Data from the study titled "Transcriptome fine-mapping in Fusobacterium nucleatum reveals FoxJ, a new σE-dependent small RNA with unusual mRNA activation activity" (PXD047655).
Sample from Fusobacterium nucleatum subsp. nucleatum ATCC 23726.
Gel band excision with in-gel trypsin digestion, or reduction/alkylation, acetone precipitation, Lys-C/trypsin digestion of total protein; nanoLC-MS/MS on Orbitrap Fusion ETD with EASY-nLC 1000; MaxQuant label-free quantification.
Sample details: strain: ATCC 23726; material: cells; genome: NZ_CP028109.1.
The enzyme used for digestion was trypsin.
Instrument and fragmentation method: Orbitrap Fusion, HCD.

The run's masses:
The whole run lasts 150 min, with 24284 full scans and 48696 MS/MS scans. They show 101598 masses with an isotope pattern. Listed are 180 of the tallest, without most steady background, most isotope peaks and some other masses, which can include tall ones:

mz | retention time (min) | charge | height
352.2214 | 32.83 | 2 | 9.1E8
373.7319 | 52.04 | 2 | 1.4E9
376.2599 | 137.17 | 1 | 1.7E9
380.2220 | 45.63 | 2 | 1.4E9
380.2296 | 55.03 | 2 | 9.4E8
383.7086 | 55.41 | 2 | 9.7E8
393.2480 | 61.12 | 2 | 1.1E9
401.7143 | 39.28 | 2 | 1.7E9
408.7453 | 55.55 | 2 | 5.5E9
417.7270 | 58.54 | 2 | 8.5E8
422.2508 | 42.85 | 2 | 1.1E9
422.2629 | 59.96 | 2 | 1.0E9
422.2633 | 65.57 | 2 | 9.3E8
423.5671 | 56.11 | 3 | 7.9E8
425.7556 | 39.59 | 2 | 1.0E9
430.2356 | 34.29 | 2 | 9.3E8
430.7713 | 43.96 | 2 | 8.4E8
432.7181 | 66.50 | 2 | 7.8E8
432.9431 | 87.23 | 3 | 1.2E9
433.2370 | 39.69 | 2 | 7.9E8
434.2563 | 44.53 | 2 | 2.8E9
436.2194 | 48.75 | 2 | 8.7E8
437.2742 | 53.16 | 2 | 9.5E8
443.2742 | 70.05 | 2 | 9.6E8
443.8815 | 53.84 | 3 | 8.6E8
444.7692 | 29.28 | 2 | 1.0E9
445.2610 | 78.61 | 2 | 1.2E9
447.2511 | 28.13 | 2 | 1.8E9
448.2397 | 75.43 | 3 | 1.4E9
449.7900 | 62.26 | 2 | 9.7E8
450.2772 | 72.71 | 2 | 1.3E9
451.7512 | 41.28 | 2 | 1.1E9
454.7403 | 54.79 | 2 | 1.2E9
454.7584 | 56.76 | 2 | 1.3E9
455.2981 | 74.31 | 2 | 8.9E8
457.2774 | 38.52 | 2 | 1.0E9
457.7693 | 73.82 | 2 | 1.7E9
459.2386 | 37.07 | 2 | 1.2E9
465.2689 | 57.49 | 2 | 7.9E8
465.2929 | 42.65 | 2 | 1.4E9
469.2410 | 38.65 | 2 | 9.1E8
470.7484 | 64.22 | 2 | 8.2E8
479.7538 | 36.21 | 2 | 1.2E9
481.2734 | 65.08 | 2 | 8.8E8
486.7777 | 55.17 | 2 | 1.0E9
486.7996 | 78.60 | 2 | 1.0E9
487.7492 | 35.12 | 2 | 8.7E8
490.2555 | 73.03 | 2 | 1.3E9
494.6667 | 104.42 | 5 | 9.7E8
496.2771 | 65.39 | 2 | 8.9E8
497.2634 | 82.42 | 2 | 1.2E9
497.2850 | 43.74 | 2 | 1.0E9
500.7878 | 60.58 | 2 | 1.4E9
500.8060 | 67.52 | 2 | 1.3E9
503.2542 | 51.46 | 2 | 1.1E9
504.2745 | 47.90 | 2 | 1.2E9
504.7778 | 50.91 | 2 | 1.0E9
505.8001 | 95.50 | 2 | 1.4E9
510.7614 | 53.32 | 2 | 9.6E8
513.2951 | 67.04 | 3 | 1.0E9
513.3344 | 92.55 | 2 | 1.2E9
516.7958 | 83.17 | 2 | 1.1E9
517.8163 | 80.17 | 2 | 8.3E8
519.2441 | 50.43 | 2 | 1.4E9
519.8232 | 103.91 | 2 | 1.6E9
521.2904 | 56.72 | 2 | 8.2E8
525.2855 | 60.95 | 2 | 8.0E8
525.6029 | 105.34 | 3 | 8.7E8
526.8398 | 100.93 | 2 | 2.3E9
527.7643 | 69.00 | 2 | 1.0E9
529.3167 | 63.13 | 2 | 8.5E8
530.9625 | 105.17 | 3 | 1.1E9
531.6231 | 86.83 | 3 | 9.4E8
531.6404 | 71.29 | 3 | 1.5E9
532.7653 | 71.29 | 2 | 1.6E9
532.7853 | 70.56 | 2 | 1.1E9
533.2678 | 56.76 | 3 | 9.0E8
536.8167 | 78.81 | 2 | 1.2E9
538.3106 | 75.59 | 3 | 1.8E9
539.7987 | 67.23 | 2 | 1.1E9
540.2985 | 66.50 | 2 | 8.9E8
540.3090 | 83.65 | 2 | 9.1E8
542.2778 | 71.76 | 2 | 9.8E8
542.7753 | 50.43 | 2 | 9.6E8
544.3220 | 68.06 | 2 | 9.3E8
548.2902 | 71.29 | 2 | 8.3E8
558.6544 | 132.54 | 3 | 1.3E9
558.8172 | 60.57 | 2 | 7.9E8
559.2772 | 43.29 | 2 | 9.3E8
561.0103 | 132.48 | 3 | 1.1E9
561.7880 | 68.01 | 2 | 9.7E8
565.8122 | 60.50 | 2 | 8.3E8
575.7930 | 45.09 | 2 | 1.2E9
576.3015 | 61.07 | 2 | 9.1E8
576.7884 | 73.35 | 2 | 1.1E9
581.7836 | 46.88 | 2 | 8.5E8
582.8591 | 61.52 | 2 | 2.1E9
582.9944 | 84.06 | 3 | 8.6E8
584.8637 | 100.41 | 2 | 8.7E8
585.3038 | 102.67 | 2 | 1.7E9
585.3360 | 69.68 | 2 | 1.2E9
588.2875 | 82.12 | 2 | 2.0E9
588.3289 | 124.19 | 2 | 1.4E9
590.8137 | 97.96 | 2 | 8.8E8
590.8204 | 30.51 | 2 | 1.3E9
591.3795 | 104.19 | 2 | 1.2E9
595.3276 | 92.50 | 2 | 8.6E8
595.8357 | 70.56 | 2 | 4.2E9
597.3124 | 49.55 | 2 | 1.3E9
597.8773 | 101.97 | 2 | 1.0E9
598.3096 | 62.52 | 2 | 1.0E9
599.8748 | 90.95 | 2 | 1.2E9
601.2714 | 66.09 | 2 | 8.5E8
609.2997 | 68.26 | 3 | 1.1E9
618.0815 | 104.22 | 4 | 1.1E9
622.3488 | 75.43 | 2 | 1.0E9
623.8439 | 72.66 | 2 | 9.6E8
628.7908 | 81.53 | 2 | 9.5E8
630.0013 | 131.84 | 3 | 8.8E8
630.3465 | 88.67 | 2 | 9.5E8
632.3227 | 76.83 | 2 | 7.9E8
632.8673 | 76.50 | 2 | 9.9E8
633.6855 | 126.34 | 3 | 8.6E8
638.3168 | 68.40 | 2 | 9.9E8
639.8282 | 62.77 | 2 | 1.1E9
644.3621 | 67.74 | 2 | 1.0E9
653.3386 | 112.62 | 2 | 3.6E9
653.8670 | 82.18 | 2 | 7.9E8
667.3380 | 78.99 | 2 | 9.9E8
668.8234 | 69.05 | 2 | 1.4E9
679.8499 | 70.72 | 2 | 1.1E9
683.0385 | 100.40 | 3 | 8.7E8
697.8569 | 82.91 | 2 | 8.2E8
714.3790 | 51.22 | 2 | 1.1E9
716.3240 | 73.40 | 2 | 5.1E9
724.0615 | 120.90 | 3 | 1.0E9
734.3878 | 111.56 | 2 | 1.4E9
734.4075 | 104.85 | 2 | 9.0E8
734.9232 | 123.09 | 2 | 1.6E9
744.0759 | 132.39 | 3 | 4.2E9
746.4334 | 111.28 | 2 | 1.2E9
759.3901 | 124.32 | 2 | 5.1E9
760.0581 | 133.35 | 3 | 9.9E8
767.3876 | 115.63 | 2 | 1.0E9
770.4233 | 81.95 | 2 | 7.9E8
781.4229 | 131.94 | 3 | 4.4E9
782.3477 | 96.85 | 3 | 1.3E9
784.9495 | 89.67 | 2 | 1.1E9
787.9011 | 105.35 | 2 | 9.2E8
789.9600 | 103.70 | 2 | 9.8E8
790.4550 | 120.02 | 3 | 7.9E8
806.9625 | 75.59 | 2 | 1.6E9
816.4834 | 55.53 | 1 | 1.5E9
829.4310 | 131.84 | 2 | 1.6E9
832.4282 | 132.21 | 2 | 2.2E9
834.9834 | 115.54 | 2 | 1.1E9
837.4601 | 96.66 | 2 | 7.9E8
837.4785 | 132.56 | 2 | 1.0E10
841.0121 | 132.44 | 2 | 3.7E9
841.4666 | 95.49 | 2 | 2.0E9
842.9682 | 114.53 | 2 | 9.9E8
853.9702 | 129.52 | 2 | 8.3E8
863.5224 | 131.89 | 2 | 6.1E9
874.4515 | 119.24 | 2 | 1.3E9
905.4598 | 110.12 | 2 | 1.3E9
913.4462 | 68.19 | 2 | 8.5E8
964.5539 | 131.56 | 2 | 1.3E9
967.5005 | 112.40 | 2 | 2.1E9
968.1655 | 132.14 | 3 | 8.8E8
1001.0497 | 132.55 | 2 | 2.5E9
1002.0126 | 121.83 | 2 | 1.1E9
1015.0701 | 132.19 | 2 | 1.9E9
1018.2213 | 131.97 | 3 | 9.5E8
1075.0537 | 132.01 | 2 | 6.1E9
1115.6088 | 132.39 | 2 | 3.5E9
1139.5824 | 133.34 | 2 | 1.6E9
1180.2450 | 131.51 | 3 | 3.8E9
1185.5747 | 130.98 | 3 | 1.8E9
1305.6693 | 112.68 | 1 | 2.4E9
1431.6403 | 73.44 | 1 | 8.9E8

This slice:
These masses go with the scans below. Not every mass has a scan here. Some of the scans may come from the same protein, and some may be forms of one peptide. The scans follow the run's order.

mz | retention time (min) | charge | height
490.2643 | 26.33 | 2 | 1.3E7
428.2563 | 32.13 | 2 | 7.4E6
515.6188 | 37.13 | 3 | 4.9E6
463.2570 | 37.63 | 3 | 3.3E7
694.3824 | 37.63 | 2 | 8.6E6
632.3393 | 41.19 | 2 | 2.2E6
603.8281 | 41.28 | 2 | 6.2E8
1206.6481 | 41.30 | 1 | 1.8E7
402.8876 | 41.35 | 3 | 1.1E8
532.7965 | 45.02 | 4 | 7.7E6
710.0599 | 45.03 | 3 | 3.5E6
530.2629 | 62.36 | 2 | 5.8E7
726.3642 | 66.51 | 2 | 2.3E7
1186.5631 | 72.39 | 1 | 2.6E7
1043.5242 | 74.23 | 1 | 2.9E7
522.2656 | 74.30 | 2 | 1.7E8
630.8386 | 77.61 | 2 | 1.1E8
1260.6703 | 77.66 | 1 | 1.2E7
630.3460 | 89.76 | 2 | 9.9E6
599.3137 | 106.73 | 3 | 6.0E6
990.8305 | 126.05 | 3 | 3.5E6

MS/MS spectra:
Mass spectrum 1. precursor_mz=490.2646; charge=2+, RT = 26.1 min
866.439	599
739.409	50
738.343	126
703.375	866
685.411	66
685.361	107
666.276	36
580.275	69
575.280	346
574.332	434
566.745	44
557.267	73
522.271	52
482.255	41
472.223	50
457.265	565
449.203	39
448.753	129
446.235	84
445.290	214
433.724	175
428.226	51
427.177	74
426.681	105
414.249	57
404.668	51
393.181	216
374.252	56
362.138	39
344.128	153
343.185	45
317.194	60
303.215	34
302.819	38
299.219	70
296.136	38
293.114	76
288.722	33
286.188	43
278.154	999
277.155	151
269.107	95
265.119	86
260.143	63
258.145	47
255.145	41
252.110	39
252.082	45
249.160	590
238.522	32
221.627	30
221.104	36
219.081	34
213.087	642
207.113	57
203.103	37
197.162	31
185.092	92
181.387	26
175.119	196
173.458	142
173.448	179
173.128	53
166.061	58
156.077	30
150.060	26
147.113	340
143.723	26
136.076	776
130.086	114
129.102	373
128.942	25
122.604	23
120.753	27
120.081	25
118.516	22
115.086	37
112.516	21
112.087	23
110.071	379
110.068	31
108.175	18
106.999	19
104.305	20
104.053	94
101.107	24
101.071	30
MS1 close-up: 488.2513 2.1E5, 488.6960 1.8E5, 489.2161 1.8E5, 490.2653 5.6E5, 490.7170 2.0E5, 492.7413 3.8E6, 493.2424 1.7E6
Best candidate: IYEEAARK (0.99)
Protein: Small ribosomal subunit protein uS4 (rpsD, Q8RE43)
Marked peaks: 703.375: y6, 136.076: imm Y, 866.439: y7, 249.160: a2, 574.332: y5, 129.102: y1-18, 147.113: y1, 445.290: y4, 433.724: y7^2+, 277.155: b2, 130.086: y1-17, 685.361: y6-18, 374.252: y3, 428.226: internal EAAR, 343.185: y6-18^2+, 286.188: y2-17, 303.215: y2, 101.107: imm K, 112.087: imm R-17

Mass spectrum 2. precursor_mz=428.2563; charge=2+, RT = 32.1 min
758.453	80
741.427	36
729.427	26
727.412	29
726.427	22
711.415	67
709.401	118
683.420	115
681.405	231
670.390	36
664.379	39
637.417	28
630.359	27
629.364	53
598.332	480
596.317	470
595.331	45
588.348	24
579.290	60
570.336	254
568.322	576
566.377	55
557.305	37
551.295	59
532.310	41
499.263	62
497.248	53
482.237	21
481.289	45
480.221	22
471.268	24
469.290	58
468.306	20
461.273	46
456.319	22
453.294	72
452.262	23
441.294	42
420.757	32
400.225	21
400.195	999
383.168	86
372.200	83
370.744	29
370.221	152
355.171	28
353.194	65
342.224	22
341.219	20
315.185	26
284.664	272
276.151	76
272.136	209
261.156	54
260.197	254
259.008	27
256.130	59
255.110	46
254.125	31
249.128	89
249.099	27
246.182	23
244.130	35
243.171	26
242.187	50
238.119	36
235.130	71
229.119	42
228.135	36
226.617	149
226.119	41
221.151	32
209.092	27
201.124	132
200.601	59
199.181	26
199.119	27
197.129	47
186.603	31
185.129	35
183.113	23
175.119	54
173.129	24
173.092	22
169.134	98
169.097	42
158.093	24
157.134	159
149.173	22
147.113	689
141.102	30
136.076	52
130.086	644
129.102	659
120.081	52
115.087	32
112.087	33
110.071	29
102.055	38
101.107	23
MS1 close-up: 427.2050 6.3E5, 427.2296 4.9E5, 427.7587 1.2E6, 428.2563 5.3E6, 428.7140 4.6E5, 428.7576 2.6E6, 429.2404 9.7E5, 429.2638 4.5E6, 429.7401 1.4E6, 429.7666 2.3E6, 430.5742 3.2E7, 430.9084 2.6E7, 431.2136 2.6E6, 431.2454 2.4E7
Best candidate: N[Deamidated]RQPVLK (0.99)
Protein: Small ribosomal subunit protein uS4 (rpsD, Q8RE43)
Marked peaks: 400.195: b3, 147.113: y1, 129.102: y1-18, 130.086: y1-17, 568.322: a5, 596.317: b5, 260.197: y2, 681.405: a6, 272.136: b2, 709.401: b6, 249.128: b4^2+, 383.168: b3-17, 372.200: a3, 579.290: b5-17, 497.248: b4, 242.187: y2-18, 255.110: b2-17, 481.289: internal RQPV, 112.087: imm R-17, 254.125: b2-18, 370.744: y6^2+, 243.171: y2-17, 101.107: imm K, 456.319: y4, 480.221: b4-17

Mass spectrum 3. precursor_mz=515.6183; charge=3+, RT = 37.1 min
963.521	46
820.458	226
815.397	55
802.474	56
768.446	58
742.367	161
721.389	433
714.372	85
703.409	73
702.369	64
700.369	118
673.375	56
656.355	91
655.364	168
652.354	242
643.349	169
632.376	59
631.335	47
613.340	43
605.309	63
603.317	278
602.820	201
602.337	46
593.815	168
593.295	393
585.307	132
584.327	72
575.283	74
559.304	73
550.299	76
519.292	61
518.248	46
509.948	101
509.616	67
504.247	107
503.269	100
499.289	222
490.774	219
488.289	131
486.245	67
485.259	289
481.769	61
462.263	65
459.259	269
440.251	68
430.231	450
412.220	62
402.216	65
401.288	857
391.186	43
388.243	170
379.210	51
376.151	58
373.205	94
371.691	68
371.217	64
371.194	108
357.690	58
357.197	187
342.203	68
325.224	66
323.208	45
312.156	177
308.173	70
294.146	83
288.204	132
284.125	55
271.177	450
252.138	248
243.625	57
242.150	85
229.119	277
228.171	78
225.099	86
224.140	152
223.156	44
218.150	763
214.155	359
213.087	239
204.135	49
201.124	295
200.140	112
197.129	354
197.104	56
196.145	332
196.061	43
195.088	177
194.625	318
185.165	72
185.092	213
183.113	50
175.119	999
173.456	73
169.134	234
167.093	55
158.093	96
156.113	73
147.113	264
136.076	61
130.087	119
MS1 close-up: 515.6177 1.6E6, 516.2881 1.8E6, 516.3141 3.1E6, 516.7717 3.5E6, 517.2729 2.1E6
Best candidate: QIVSHGHIAVN[Deamidated]GRR (0.99)
Protein: Small ribosomal subunit protein uS4 (rpsD, Q8RE43)
Marked peaks: 175.119: y1, 214.155: a2, 194.625: y3^2+, 485.259: y4-18, 603.317: y11^2+ isotope, 252.138: y4^2+, 652.354: y12^2+, 490.774: y9^2+, 602.820: y11^2+, 388.243: y3, 643.349: y12-18^2+, 593.815: y11-18^2+, 742.367: b7-17, 224.140: b2-18, 585.307: y5-17, 371.194: b7-18^2+, 509.948: precursor-17^3+, 503.269: y4, 158.093: y1-17, 656.355: y6-17, 242.150: b2, 559.304: y10^2+, 308.173: internal GHI, 509.616: precursor-18^3+, 486.245: y4-17, 402.216: y11^3+, 462.263: y8^2+, 371.217: y3-17, 605.309: b6-17, 243.625: y4-17^2+, 673.375: y6, 379.210: internal GHIA, 963.521: y9-17, 602.337: y5, 323.208: b3-18

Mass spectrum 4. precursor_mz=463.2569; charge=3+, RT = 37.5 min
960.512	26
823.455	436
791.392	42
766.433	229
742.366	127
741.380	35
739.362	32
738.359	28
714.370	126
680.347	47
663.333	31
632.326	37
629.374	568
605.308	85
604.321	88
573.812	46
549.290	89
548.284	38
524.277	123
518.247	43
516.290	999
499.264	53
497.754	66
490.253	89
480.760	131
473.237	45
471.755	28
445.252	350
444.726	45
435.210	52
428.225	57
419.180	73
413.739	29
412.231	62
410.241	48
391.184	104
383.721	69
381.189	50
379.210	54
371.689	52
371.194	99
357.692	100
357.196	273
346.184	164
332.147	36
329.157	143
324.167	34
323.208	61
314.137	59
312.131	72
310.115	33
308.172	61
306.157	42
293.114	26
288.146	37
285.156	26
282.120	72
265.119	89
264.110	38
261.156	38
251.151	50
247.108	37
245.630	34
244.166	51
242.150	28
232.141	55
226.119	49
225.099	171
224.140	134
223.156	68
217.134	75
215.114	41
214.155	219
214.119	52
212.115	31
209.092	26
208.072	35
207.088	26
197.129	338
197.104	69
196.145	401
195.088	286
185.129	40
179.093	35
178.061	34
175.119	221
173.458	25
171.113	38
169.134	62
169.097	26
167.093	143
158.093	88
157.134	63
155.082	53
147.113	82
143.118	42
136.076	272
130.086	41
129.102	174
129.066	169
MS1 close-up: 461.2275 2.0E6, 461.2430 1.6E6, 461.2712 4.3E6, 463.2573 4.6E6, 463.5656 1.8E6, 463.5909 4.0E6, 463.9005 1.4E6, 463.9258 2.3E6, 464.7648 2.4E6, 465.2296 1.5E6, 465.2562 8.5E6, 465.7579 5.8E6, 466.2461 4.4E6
Compared with scan 3, the neutral mass is about 157.08 Da lighter. The peaks in common include scan 3's b2 and y1. Moved by the same mass, divided by the ion's charge: scan 3's y4 to 346.184 (y3 here), y5 to 445.252 (y4 here), y6 to 516.290 (y5 here), y8^2+ to 383.721 (y7^2+ here), y9^2+ to 412.231 (y8^2+ here).
Best candidate: QIVSHGHIAVNGR (0.99)
Protein: Small ribosomal subunit protein uS4 (rpsD, Q8RE43)
Marked peaks: 516.290: y5, 629.374: y6, 823.455: y8, 445.252: y4, 195.088: internal HG, 766.433: y7, 175.119: y1, 214.155: a2, 225.099: internal SH, 346.184: y3, 329.157: y3-17, 167.093: internal HG-28, 224.140: b2-18, 480.760: y9^2+, 742.366: b7-17, 524.277: y10^2+, 371.194: b7-18^2+, 604.321: b6-18, 158.093: y1-17, 605.308: b6-17, 419.180: internal SHGH, 282.120: internal SHG, 383.721: y7^2+, 197.104: internal SH-28, 223.156: internal HI-28, 157.134: internal IA-28, 412.231: y8^2+, 323.208: b3-18, 308.172: internal GHI, 428.225: y4-17, 232.141: y2, 379.210: internal GHIA, 499.264: y5-17, 214.119: internal VN, 371.689: b7-17^2+, 251.151: internal HI, 381.189: internal VSHG, 410.241: b4-18, 573.812: y11^2+, 306.157: internal VSH-18, 143.118: internal AV-28, 215.114: y2-17, 185.129: internal IA, 548.284: b5-17, 171.113: internal AV, 264.110: internal SHG-18, 332.147: internal HGH, 741.380: b7-18, 324.167: internal VSH, 242.150: b2, 960.512: y9, 285.156: internal AVN, 207.088: internal SH-18

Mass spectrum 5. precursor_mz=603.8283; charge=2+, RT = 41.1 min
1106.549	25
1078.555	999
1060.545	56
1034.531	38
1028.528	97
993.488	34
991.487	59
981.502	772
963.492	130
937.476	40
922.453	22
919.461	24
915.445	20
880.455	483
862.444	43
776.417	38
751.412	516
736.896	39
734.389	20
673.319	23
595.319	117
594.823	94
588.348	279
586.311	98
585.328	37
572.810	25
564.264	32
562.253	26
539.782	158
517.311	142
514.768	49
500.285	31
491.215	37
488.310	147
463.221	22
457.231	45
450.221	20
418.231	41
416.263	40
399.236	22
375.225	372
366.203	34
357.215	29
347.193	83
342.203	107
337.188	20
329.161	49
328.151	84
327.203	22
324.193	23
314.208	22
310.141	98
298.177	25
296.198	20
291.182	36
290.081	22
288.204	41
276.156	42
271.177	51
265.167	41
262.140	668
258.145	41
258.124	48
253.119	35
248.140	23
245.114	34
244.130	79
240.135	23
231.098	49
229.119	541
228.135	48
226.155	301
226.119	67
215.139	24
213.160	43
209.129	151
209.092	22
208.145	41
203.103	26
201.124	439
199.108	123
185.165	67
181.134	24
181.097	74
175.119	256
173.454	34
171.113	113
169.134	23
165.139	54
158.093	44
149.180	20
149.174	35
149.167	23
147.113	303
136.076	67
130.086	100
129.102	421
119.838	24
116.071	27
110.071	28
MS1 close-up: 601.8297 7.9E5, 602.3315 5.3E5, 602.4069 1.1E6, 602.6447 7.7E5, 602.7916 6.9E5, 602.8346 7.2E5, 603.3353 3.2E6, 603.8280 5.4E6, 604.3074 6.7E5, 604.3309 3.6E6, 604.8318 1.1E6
Best candidate: KPTEYATQLR (0.99)
Protein: Small ribosomal subunit protein uS4 (rpsD, Q8RE43)
Marked peaks: 1078.555: y9, 981.502: y8, 751.412: y6, 880.455: y7, 226.155: b2, 588.348: y5, 175.119: y1, 539.782: y9^2+, 209.129: b2-17, 517.311: y4, 963.492: y8-18, 199.108: internal PT, 595.319: precursor-17^2+, 171.113: internal PT-28, 310.141: internal PTE-18, 594.823: precursor-18^2+, 328.151: internal PTE, 181.097: internal PT-18, 136.076: imm Y, 1060.545: y9-18, 271.177: y2-17, 231.098: internal TE, 158.093: y1-17, 862.444: y7-18, 208.145: b2-18, 288.204: y2, 416.263: y3, 491.215: internal PTEY, 500.285: y4-17, 203.103: internal TE-28, 562.253: internal PTEYA, 919.461: b8, 673.319: b6-17, 327.203: b3, 399.236: y3-17, 734.389: y6-17

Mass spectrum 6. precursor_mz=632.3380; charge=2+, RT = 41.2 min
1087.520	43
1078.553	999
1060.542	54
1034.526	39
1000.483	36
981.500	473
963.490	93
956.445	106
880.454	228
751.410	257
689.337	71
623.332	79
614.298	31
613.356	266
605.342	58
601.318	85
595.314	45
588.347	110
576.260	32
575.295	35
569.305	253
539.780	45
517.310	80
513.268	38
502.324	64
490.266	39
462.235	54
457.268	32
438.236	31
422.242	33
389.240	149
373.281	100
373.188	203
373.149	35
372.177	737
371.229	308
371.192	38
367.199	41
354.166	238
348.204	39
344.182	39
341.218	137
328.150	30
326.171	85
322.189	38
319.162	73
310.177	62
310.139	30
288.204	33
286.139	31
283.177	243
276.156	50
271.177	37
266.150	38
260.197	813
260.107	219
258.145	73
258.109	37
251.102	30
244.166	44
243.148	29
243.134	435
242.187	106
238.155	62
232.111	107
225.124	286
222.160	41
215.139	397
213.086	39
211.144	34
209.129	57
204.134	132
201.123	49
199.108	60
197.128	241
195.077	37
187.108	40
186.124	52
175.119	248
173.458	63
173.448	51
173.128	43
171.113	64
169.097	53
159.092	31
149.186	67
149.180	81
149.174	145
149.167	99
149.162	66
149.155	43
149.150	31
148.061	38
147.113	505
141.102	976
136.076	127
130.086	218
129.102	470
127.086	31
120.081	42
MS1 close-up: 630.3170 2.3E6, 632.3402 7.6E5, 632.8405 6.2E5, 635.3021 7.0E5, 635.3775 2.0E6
Relative to scan 5, the neutral mass is about 57.02 Da heavier. The peaks in common include scan 5's y2, y4, y5, y6, y7, y8, y9 and y9^2+. Moved by the same mass: scan 5's b2 to 283.177.
Best candidate: K[Carbamidomethyl]PTEYATQLR (0.80); or [Carbamidomethyl]-KPTEYATQLR (0.05)
Localization is not certain.
Protein: Small ribosomal subunit protein uS4 (rpsD, Q8RE43)
Marked peaks (top candidate): 1078.553: y9, 981.500: y8, 751.410: y6, 175.119: y1, 283.177: b2, 880.454: y7, 136.076: imm Y, 588.347: y5, 963.490: y8-18, 517.310: y4, 623.332: precursor-18^2+, 1060.542: y9-18, 539.780: y9^2+, 367.199: b3-17, 513.268: b4, 266.150: b2-17, 271.177: y2-17, 288.204: y2, 310.139: internal PTE-18, 328.150: internal PTE

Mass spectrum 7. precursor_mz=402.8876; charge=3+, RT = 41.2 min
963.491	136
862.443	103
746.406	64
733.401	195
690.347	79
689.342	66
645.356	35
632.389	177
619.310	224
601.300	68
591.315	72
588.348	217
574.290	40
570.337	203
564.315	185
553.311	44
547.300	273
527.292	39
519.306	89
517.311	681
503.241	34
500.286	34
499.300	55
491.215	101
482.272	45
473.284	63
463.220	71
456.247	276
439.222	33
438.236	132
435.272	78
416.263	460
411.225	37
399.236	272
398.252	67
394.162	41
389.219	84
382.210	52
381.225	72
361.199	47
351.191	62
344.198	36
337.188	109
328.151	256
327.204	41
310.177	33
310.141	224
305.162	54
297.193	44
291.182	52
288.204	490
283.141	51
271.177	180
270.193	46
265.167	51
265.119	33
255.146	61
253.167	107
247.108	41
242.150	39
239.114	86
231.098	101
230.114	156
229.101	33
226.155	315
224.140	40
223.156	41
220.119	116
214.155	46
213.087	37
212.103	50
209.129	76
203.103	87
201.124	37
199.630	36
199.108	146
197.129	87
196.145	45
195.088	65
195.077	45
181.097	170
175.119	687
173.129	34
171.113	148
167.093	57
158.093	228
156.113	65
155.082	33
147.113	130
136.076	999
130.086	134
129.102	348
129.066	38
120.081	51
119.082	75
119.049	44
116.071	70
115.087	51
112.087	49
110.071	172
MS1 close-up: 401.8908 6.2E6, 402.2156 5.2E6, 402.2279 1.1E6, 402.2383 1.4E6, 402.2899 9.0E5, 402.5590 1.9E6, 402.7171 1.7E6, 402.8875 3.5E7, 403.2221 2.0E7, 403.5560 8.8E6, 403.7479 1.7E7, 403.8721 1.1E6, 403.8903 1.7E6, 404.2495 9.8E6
Same neutral mass as scan 5, at another charge and at about the same time. The peaks in common include scan 5's b2, b3, y1, y2, y3, y4 and y5.
Best candidate: KPTEYATQLR (0.99)
Protein: Small ribosomal subunit protein uS4 (rpsD, Q8RE43)
Marked peaks: 136.076: imm Y, 175.119: y1, 517.311: y4, 288.204: y2, 416.263: y3, 226.155: b2, 456.247: b4, 399.236: y3-17, 328.151: internal PTE, 158.093: y1-17, 310.141: internal PTE-18, 619.310: b5, 588.348: y5, 570.337: y5-18, 733.401: y6-18, 271.177: y2-17, 181.097: internal PT-18, 230.114: internal TQ, 171.113: internal PT-28, 199.108: internal PT, 963.491: y8-18, 438.236: b4-18, 862.443: y7-18, 491.215: internal PTEY, 231.098: internal TE, 203.103: internal TE-28, 690.347: b6, 209.129: b2-17, 591.315: a5, 601.300: b5-18, 398.252: y3-18, 499.300: y4-18, 212.103: internal TQ-18, 112.087: imm R-17, 270.193: y2-18, 214.155: internal QL-28, 394.162: internal TEY, 327.204: b3, 242.150: internal QL, 213.087: internal TE-18, 500.286: y4-17, 439.222: b4-17, 310.177: b3-17

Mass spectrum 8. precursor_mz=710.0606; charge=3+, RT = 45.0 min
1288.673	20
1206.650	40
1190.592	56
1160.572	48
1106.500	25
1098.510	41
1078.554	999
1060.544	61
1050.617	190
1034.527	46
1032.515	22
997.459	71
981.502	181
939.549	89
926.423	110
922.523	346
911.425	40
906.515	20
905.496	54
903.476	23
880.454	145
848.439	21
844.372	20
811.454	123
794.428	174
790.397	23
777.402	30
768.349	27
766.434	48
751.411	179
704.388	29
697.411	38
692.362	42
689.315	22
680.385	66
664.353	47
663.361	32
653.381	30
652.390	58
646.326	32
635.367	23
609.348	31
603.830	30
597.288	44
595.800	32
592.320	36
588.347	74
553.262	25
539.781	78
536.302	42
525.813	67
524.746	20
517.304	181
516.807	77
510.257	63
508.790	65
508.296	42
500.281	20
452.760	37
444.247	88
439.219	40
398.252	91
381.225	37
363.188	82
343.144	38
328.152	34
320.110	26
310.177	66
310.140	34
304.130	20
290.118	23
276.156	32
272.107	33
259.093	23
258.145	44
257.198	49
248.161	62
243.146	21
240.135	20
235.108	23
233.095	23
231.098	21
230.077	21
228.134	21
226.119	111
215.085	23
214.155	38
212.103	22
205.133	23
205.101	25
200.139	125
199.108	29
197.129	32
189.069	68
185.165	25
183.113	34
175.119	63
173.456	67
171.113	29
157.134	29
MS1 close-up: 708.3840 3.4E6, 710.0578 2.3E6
Compared with scan 5, the neutral mass is about 921.52 Da heavier. Recurring here: scan 5's y1, y5, y6, y7, y8, y9 and y9^2+.
Best candidate: QIRPNANKKPTEYATQLR (0.99)
Protein: Small ribosomal subunit protein uS4 (rpsD, Q8RE43)
Marked peaks: 1078.554: y9, 922.523: b8, 1050.617: b9, 981.502: y8, 751.411: y6, 794.428: b7, 880.454: y7, 398.252: b3, 539.781: y9^2+, 516.807: b9-18^2+, 588.347: y5, 525.813: b9^2+, 680.385: b6, 175.119: y1, 1060.544: y9-18, 652.390: a6, 905.496: b8-17, 257.198: internal KK, 766.434: a7, 1206.650: y10, 214.155: a2, 381.225: b3-17, 452.760: b8-18^2+, 592.320: b5-17, 310.140: internal PTE-18, 328.152: internal PTE, 663.361: b6-17, 609.348: b5, 777.402: b7-17, 603.830: y10^2+, 704.388: precursor-17^3+, 171.113: internal PT-28, 199.108: internal PT, 235.108: internal YA, 212.103: internal PN, 848.439: b15-17^2+, 231.098: internal TE, 243.146: internal NK, 500.281: y4-17
Another precursor seems to contribute: MGMTAGTSQNEYK (2+), giving 189.069: b2, 310.177: y2, 320.110: b3, 439.219: y3, 553.262: y4, 768.349: y6, 926.423: y8, 997.459: y9, 1098.510: y10

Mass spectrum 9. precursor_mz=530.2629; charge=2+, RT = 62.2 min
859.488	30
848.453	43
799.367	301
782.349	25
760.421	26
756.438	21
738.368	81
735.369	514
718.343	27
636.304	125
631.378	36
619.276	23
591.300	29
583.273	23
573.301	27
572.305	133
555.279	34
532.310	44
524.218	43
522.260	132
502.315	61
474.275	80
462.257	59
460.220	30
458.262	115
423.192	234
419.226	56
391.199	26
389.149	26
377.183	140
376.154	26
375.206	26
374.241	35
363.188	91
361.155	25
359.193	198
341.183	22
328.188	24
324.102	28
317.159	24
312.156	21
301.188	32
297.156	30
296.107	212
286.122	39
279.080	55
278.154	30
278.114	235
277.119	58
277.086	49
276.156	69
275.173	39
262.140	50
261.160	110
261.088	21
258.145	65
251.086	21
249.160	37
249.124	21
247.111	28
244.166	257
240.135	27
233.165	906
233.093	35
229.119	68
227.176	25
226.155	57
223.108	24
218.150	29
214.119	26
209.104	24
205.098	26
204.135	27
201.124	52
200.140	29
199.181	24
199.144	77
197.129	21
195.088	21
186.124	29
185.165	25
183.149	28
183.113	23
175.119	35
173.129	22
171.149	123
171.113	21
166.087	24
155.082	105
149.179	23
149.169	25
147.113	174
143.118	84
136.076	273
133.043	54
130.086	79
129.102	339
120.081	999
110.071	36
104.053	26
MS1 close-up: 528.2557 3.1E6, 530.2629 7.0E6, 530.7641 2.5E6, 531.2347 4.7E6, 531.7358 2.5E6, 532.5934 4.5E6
Best candidate: FIYNVM[Oxidation]EK (0.99)
Protein: Small ribosomal subunit protein uS4 (rpsD, Q8RE43)
Marked peaks: 120.081: imm F, 233.165: a2, 735.369: y6-64, 129.102: y1-18, 799.367: y6, 136.076: imm Y, 278.114: internal YN, 423.192: y3, 359.193: y3-64, 147.113: y1, 377.183: internal YNV, 572.305: y5-64, 522.260: y4, 636.304: y5, 458.262: y4-64, 261.160: b2, 130.086: y1-17, 276.156: y2, 258.145: y2-18, 277.086: internal M[Oxidation]E, 848.453: y7-64, 524.218: internal YNVM[Oxidation], 186.124: internal NV-28, 247.111: internal VM[Oxidation], 376.154: internal VM[Oxidation]E, 214.119: internal NV, 104.053: imm M, 391.199: internal IYN, 361.155: internal NVM[Oxidation], 619.276: y5-17
Another precursor seems to contribute: VVVEVLSQGK (2+), giving 199.144: b2, 204.135: y2, 419.226: y4, 532.310: y5, 631.378: y6, 760.421: y7, 859.488: y8

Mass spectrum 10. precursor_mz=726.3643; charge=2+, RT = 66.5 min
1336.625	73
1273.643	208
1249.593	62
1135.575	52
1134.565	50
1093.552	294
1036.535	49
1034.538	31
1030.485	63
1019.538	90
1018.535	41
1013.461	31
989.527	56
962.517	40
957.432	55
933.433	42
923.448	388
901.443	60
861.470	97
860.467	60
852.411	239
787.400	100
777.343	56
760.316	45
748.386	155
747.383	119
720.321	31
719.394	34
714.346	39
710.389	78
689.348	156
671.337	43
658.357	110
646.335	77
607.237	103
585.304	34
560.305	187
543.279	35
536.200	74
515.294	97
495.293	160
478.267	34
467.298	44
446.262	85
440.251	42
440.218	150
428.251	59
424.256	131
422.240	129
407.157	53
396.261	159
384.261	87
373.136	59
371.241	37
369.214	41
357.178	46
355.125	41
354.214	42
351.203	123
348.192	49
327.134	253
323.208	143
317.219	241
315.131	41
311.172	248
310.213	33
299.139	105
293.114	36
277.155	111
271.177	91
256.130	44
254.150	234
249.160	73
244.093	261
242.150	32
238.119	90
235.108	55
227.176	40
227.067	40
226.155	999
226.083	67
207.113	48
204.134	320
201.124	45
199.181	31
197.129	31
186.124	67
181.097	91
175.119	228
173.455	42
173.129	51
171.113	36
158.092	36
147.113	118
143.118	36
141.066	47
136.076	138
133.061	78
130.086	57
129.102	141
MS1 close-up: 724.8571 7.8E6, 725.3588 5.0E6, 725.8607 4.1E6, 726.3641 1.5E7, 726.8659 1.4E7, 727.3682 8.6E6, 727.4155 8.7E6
Best candidate: no confident match
Some peaks fit a peptide that may have been co-isolated: ISDDGTLTMGSPVR (2+), giving 175.119: y1, 201.124: b2, 371.241: y3, 515.294: y5, 646.335: y6, 747.383: y7, 860.467: y8, 1018.535: y10

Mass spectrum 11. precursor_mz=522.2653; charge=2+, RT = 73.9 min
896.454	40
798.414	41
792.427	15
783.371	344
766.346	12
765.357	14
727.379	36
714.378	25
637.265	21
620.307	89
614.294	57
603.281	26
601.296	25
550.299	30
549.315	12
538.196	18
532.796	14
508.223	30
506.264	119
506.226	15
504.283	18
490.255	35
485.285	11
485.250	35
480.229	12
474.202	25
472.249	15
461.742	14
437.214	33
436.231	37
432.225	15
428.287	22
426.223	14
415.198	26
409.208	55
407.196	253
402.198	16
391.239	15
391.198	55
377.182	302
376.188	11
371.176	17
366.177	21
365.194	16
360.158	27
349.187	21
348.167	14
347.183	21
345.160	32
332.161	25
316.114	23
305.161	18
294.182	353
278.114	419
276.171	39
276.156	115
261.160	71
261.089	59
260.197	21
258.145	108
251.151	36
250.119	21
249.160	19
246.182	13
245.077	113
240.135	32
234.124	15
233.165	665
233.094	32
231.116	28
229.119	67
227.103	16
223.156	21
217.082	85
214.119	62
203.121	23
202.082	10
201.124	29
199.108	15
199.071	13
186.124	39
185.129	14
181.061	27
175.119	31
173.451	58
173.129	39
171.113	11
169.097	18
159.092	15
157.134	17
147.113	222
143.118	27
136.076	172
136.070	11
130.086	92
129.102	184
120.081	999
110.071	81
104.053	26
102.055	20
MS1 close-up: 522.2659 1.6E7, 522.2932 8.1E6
Relative to scan 9, this peptide measures about 16.00 Da lighter. Shared peaks include scan 9's b2, y1 and y2. Moved by the same mass: scan 9's y3 to 407.196, y4 to 506.264, y5 to 620.307, y6 to 783.371.
Best candidate: FIYNVMEK (0.99)
Protein: Small ribosomal subunit protein uS4 (rpsD, Q8RE43)
Marked peaks: 120.081: imm F, 233.165: a2, 278.114: internal YN, 783.371: y6, 377.182: internal YNV, 407.196: y3, 147.113: y1, 129.102: y1-18, 136.076: imm Y, 506.264: y4, 276.156: y2, 258.145: y2-18, 130.086: y1-17, 620.307: y5, 261.160: b2, 214.119: internal NV, 261.089: internal ME, 391.198: internal IYN, 896.454: y7, 186.124: internal NV-28, 345.160: internal NVM, 233.094: internal ME-28, 508.223: internal YNVM, 231.116: internal VM, 360.158: internal VME, 104.053: imm M, 603.281: y5-17, 474.202: internal NVME, 203.121: internal VM-28, 250.119: internal YN-28, 102.055: imm E, 765.357: y6-18, 766.346: y6-17
Another precursor seems to contribute: DEAIEYFR (2+), giving 175.119: y1, 245.077: b2, 316.114: b3, 485.250: y3, 614.294: y4, 727.379: y5, 798.414: y6

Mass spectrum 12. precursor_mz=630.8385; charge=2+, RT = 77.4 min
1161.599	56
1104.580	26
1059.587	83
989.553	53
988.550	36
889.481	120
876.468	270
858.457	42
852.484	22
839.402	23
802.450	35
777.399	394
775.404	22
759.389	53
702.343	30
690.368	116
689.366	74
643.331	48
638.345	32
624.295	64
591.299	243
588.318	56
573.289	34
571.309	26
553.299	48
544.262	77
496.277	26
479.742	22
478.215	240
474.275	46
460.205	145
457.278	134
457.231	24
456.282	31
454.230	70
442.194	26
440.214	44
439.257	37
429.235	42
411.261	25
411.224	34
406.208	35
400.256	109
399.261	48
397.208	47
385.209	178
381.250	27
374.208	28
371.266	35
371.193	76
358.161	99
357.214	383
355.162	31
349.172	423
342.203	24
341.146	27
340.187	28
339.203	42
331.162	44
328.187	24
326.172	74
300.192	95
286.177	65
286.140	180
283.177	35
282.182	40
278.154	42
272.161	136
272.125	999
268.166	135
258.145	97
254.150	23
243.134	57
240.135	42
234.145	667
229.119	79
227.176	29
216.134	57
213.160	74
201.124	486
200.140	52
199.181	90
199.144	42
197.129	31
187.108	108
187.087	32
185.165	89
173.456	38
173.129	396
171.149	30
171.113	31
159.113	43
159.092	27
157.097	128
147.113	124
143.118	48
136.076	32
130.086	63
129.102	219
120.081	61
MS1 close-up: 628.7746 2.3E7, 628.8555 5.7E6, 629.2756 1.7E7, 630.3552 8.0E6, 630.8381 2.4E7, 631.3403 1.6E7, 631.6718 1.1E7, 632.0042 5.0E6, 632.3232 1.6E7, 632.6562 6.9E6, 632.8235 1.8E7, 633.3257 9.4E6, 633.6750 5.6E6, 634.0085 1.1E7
Best candidate: VGDIVSVIEN[Deamidated]SK (0.99)
Protein: Small ribosomal subunit protein uS4 (rpsD, Q8RE43)
Marked peaks: 272.125: b3, 234.145: y2, 201.124: internal DI-28, 349.172: y3, 777.399: y7, 357.214: a4, 876.468: y8, 591.299: y5, 478.215: y4, 129.102: a2, 286.140: internal GDI, 385.209: b4, 460.205: y4-18, 268.166: internal VSV-18, 157.097: b2, 147.113: y1, 690.368: y6, 187.108: internal VS, 358.161: internal IEN[Deamidated], 300.192: internal IVS, 185.165: internal IV-28, 229.119: internal DI, 213.160: internal IV, 286.177: internal VSV, 130.086: y1-17, 243.134: internal IE, 216.134: y2-18, 1161.599: y11, 759.389: y7-18, 989.553: y9, 399.261: internal IVSV, 553.299: b6-18, 331.162: y3-18, 159.113: internal VS-28, 429.235: internal SVIE, 858.457: y8-18, 282.182: internal IVS-18, 573.289: y5-18, 571.309: b6, 1104.580: y10, 342.203: internal VIE, 457.231: internal VIEN[Deamidated], 328.187: internal DIV

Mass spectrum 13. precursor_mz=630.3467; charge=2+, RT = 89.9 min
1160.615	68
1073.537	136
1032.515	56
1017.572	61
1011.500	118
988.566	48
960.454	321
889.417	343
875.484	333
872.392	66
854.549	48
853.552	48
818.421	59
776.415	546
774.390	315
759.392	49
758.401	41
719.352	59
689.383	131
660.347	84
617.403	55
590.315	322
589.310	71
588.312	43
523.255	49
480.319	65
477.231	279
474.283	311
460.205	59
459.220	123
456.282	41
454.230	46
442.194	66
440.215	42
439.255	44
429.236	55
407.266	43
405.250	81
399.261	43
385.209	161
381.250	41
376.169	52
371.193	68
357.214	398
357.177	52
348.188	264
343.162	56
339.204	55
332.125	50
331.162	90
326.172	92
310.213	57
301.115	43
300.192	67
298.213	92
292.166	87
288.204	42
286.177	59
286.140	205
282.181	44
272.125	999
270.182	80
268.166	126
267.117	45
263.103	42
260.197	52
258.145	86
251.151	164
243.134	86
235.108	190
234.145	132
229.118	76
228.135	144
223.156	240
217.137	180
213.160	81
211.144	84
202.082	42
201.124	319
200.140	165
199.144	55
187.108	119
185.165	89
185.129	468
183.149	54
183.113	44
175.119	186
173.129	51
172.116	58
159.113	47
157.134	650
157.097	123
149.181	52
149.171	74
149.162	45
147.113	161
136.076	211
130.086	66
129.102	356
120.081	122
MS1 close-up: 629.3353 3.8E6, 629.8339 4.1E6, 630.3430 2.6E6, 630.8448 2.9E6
Against scan 12, this peptide measures about 0.98 Da lighter. Shared peaks include scan 12's b2, b3, b4, y1 and y2. Shifted by that mass: that scan's y3 to 348.188, y4 to 477.231, y5 to 590.315, y6 to 689.383, y7 to 776.415.
Best candidate: VGDIVSVIENSK (0.99)
Protein: Small ribosomal subunit protein uS4 (rpsD, Q8RE43)
Marked peaks: 272.125: b3, 776.415: y7, 357.214: a4, 129.102: a2, 875.484: y8, 590.315: y5, 477.231: y4, 348.188: y3, 286.140: internal GDI, 147.113: y1, 385.209: b4, 234.145: y2, 689.383: y6, 268.166: internal VSV-18, 459.220: y4-18, 157.097: b2, 331.162: y3-17, 1160.615: y11, 300.192: internal IVS, 130.086: y1-17, 460.205: y4-17, 286.177: internal VSV, 429.236: internal SVIE, 357.177: internal IEN, 759.392: y7-17, 988.566: y9, 282.181: internal IVS-18, 399.261: internal IVSV, 758.401: y7-18

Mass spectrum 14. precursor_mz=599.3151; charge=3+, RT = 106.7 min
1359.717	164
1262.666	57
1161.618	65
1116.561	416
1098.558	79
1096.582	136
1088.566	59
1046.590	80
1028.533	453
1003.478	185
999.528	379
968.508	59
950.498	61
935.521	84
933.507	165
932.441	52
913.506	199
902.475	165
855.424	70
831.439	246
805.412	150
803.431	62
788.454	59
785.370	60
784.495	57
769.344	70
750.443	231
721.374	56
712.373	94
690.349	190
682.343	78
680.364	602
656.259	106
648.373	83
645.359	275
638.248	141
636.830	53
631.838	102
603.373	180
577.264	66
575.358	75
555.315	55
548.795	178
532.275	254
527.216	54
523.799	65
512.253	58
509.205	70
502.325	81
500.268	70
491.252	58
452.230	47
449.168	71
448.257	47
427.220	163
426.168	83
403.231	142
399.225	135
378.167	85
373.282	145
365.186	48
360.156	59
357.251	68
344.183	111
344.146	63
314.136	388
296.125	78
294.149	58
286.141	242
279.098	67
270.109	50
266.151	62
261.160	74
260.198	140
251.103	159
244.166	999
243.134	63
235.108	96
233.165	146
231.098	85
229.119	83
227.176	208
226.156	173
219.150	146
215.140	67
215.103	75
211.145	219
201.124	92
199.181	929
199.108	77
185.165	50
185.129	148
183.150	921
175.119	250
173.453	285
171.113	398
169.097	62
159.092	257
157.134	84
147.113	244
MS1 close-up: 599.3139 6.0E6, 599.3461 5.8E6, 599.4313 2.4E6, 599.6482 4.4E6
Best candidate: LAVEDATPPAWLELDR (0.99)
Protein: Small ribosomal subunit protein uS4 (rpsD, Q8RE43)
Marked peaks: 999.528: y8, 645.359: y5, 159.092: imm W, 532.275: y4, 175.119: y1, 831.439: y6, 548.795: y9^2+, 902.475: y7, 185.129: b2, 403.231: y3, 1096.582: y9, 157.134: a2, 682.343: b7-18, 500.268: y8^2+
Another precursor seems to contribute: AVDYFTELLK (2+), giving 147.113: y1, 171.113: b2, 260.198: y2, 286.141: b3, 373.282: y3, 502.325: y4, 603.373: y5, 750.443: y6, 913.506: y7, 1028.533: y8

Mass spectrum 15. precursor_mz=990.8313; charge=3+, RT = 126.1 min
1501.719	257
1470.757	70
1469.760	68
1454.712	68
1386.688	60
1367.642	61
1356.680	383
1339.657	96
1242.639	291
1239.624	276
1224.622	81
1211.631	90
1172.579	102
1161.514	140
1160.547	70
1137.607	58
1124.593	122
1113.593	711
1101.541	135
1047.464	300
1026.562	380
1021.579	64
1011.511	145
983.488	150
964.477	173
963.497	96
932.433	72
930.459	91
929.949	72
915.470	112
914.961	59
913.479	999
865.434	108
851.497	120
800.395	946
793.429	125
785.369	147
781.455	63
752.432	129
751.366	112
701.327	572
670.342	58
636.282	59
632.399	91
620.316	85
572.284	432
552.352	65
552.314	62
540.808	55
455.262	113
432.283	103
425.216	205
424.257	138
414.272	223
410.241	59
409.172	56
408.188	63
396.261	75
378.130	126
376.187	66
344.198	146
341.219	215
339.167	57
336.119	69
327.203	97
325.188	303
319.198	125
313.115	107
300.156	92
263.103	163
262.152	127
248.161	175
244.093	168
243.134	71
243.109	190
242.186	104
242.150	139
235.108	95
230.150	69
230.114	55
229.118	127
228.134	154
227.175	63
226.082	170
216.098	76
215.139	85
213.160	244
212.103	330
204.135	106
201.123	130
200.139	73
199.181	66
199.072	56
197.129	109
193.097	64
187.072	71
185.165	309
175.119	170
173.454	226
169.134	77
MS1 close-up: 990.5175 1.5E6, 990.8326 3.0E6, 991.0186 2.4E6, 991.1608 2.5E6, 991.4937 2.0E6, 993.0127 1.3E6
Best candidate: VLQNPTKDDLDFDLNESLIVEFYSR (0.99)
Protein: Small ribosomal subunit protein uS4 (rpsD, Q8RE43)
Marked peaks: 913.479: y7, 800.395: y6, 1113.593: y9, 701.327: y5, 572.284: y4, 1356.680: y11, 1026.562: y8, 212.103: internal NP, 185.165: a2, 1242.639: y10, 1239.624: b11, 1501.719: b13, 213.160: b2, 341.219: b3, 425.216: y3, 243.109: internal QN, 175.119: y1, 226.082: internal NE-18, 244.093: internal NE, 263.103: internal DF, 228.134: internal LN, 1011.511: b9, 242.150: internal LQ, 201.123: internal SL, 262.152: y2, 229.118: internal DL, 378.130: internal DFD, 1124.593: b10, 455.262: b4, 751.366: b13^2+, 327.203: internal PTK, 1339.657: y11-17, 235.108: internal DF-28, 1211.631: a11, 620.316: b11^2+, 1224.622: y10-18, 216.098: internal NE-28, 200.139: internal LN-28, 1470.757: y12 isotope, 230.150: internal TK, 1469.760: y12, 376.187: internal LDF, 199.181: internal LI-28, 227.175: internal LI, 781.455: b7, 408.188: y3-17, 552.314: b5, 1386.688: b12, 670.342: internal PTKDDL

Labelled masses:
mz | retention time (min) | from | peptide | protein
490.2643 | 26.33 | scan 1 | IYEEAARK | rpsD
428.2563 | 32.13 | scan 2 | N[Deamidated]RQPVLK | rpsD
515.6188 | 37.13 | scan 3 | QIVSHGHIAVN[Deamidated]GRR | rpsD
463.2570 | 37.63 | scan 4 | QIVSHGHIAVNGR | rpsD
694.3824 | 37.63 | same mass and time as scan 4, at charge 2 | QIVSHGHIAVNGR | rpsD
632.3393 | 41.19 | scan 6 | K[Carbamidomethyl]PTEYATQLR (site uncertain) | rpsD
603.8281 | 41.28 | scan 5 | KPTEYATQLR | rpsD
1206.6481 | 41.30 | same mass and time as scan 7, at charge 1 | KPTEYATQLR | rpsD
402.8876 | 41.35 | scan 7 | KPTEYATQLR | rpsD
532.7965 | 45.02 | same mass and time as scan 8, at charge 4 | QIRPNANKKPTEYATQLR | rpsD
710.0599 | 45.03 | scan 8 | QIRPNANKKPTEYATQLR | rpsD
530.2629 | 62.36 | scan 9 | FIYNVM[Oxidation]EK | rpsD
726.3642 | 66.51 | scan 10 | unassigned | -
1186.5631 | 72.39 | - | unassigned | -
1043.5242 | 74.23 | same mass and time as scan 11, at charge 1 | FIYNVMEK | rpsD
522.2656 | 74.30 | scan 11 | FIYNVMEK | rpsD
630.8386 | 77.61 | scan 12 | VGDIVSVIEN[Deamidated]SK | rpsD
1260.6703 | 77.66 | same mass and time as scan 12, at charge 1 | VGDIVSVIEN[Deamidated]SK | rpsD
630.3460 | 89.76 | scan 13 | VGDIVSVIENSK | rpsD
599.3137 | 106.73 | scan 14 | LAVEDATPPAWLELDR | rpsD
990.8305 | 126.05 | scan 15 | VLQNPTKDDLDFDLNESLIVEFYSR | rpsD

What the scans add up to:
- Scans 1, 2, 3, 4, 5, 6, 7, 8, 9, 11, 12, 13, 14 and 15: 10 peptides of Small ribosomal subunit protein uS4 (rpsD, Q8RE43). These scans cover residues 4-10, 31-48, 55-62, 67-74, 108-121, 131-142, 149-164 and 171-195 of its 195 residues.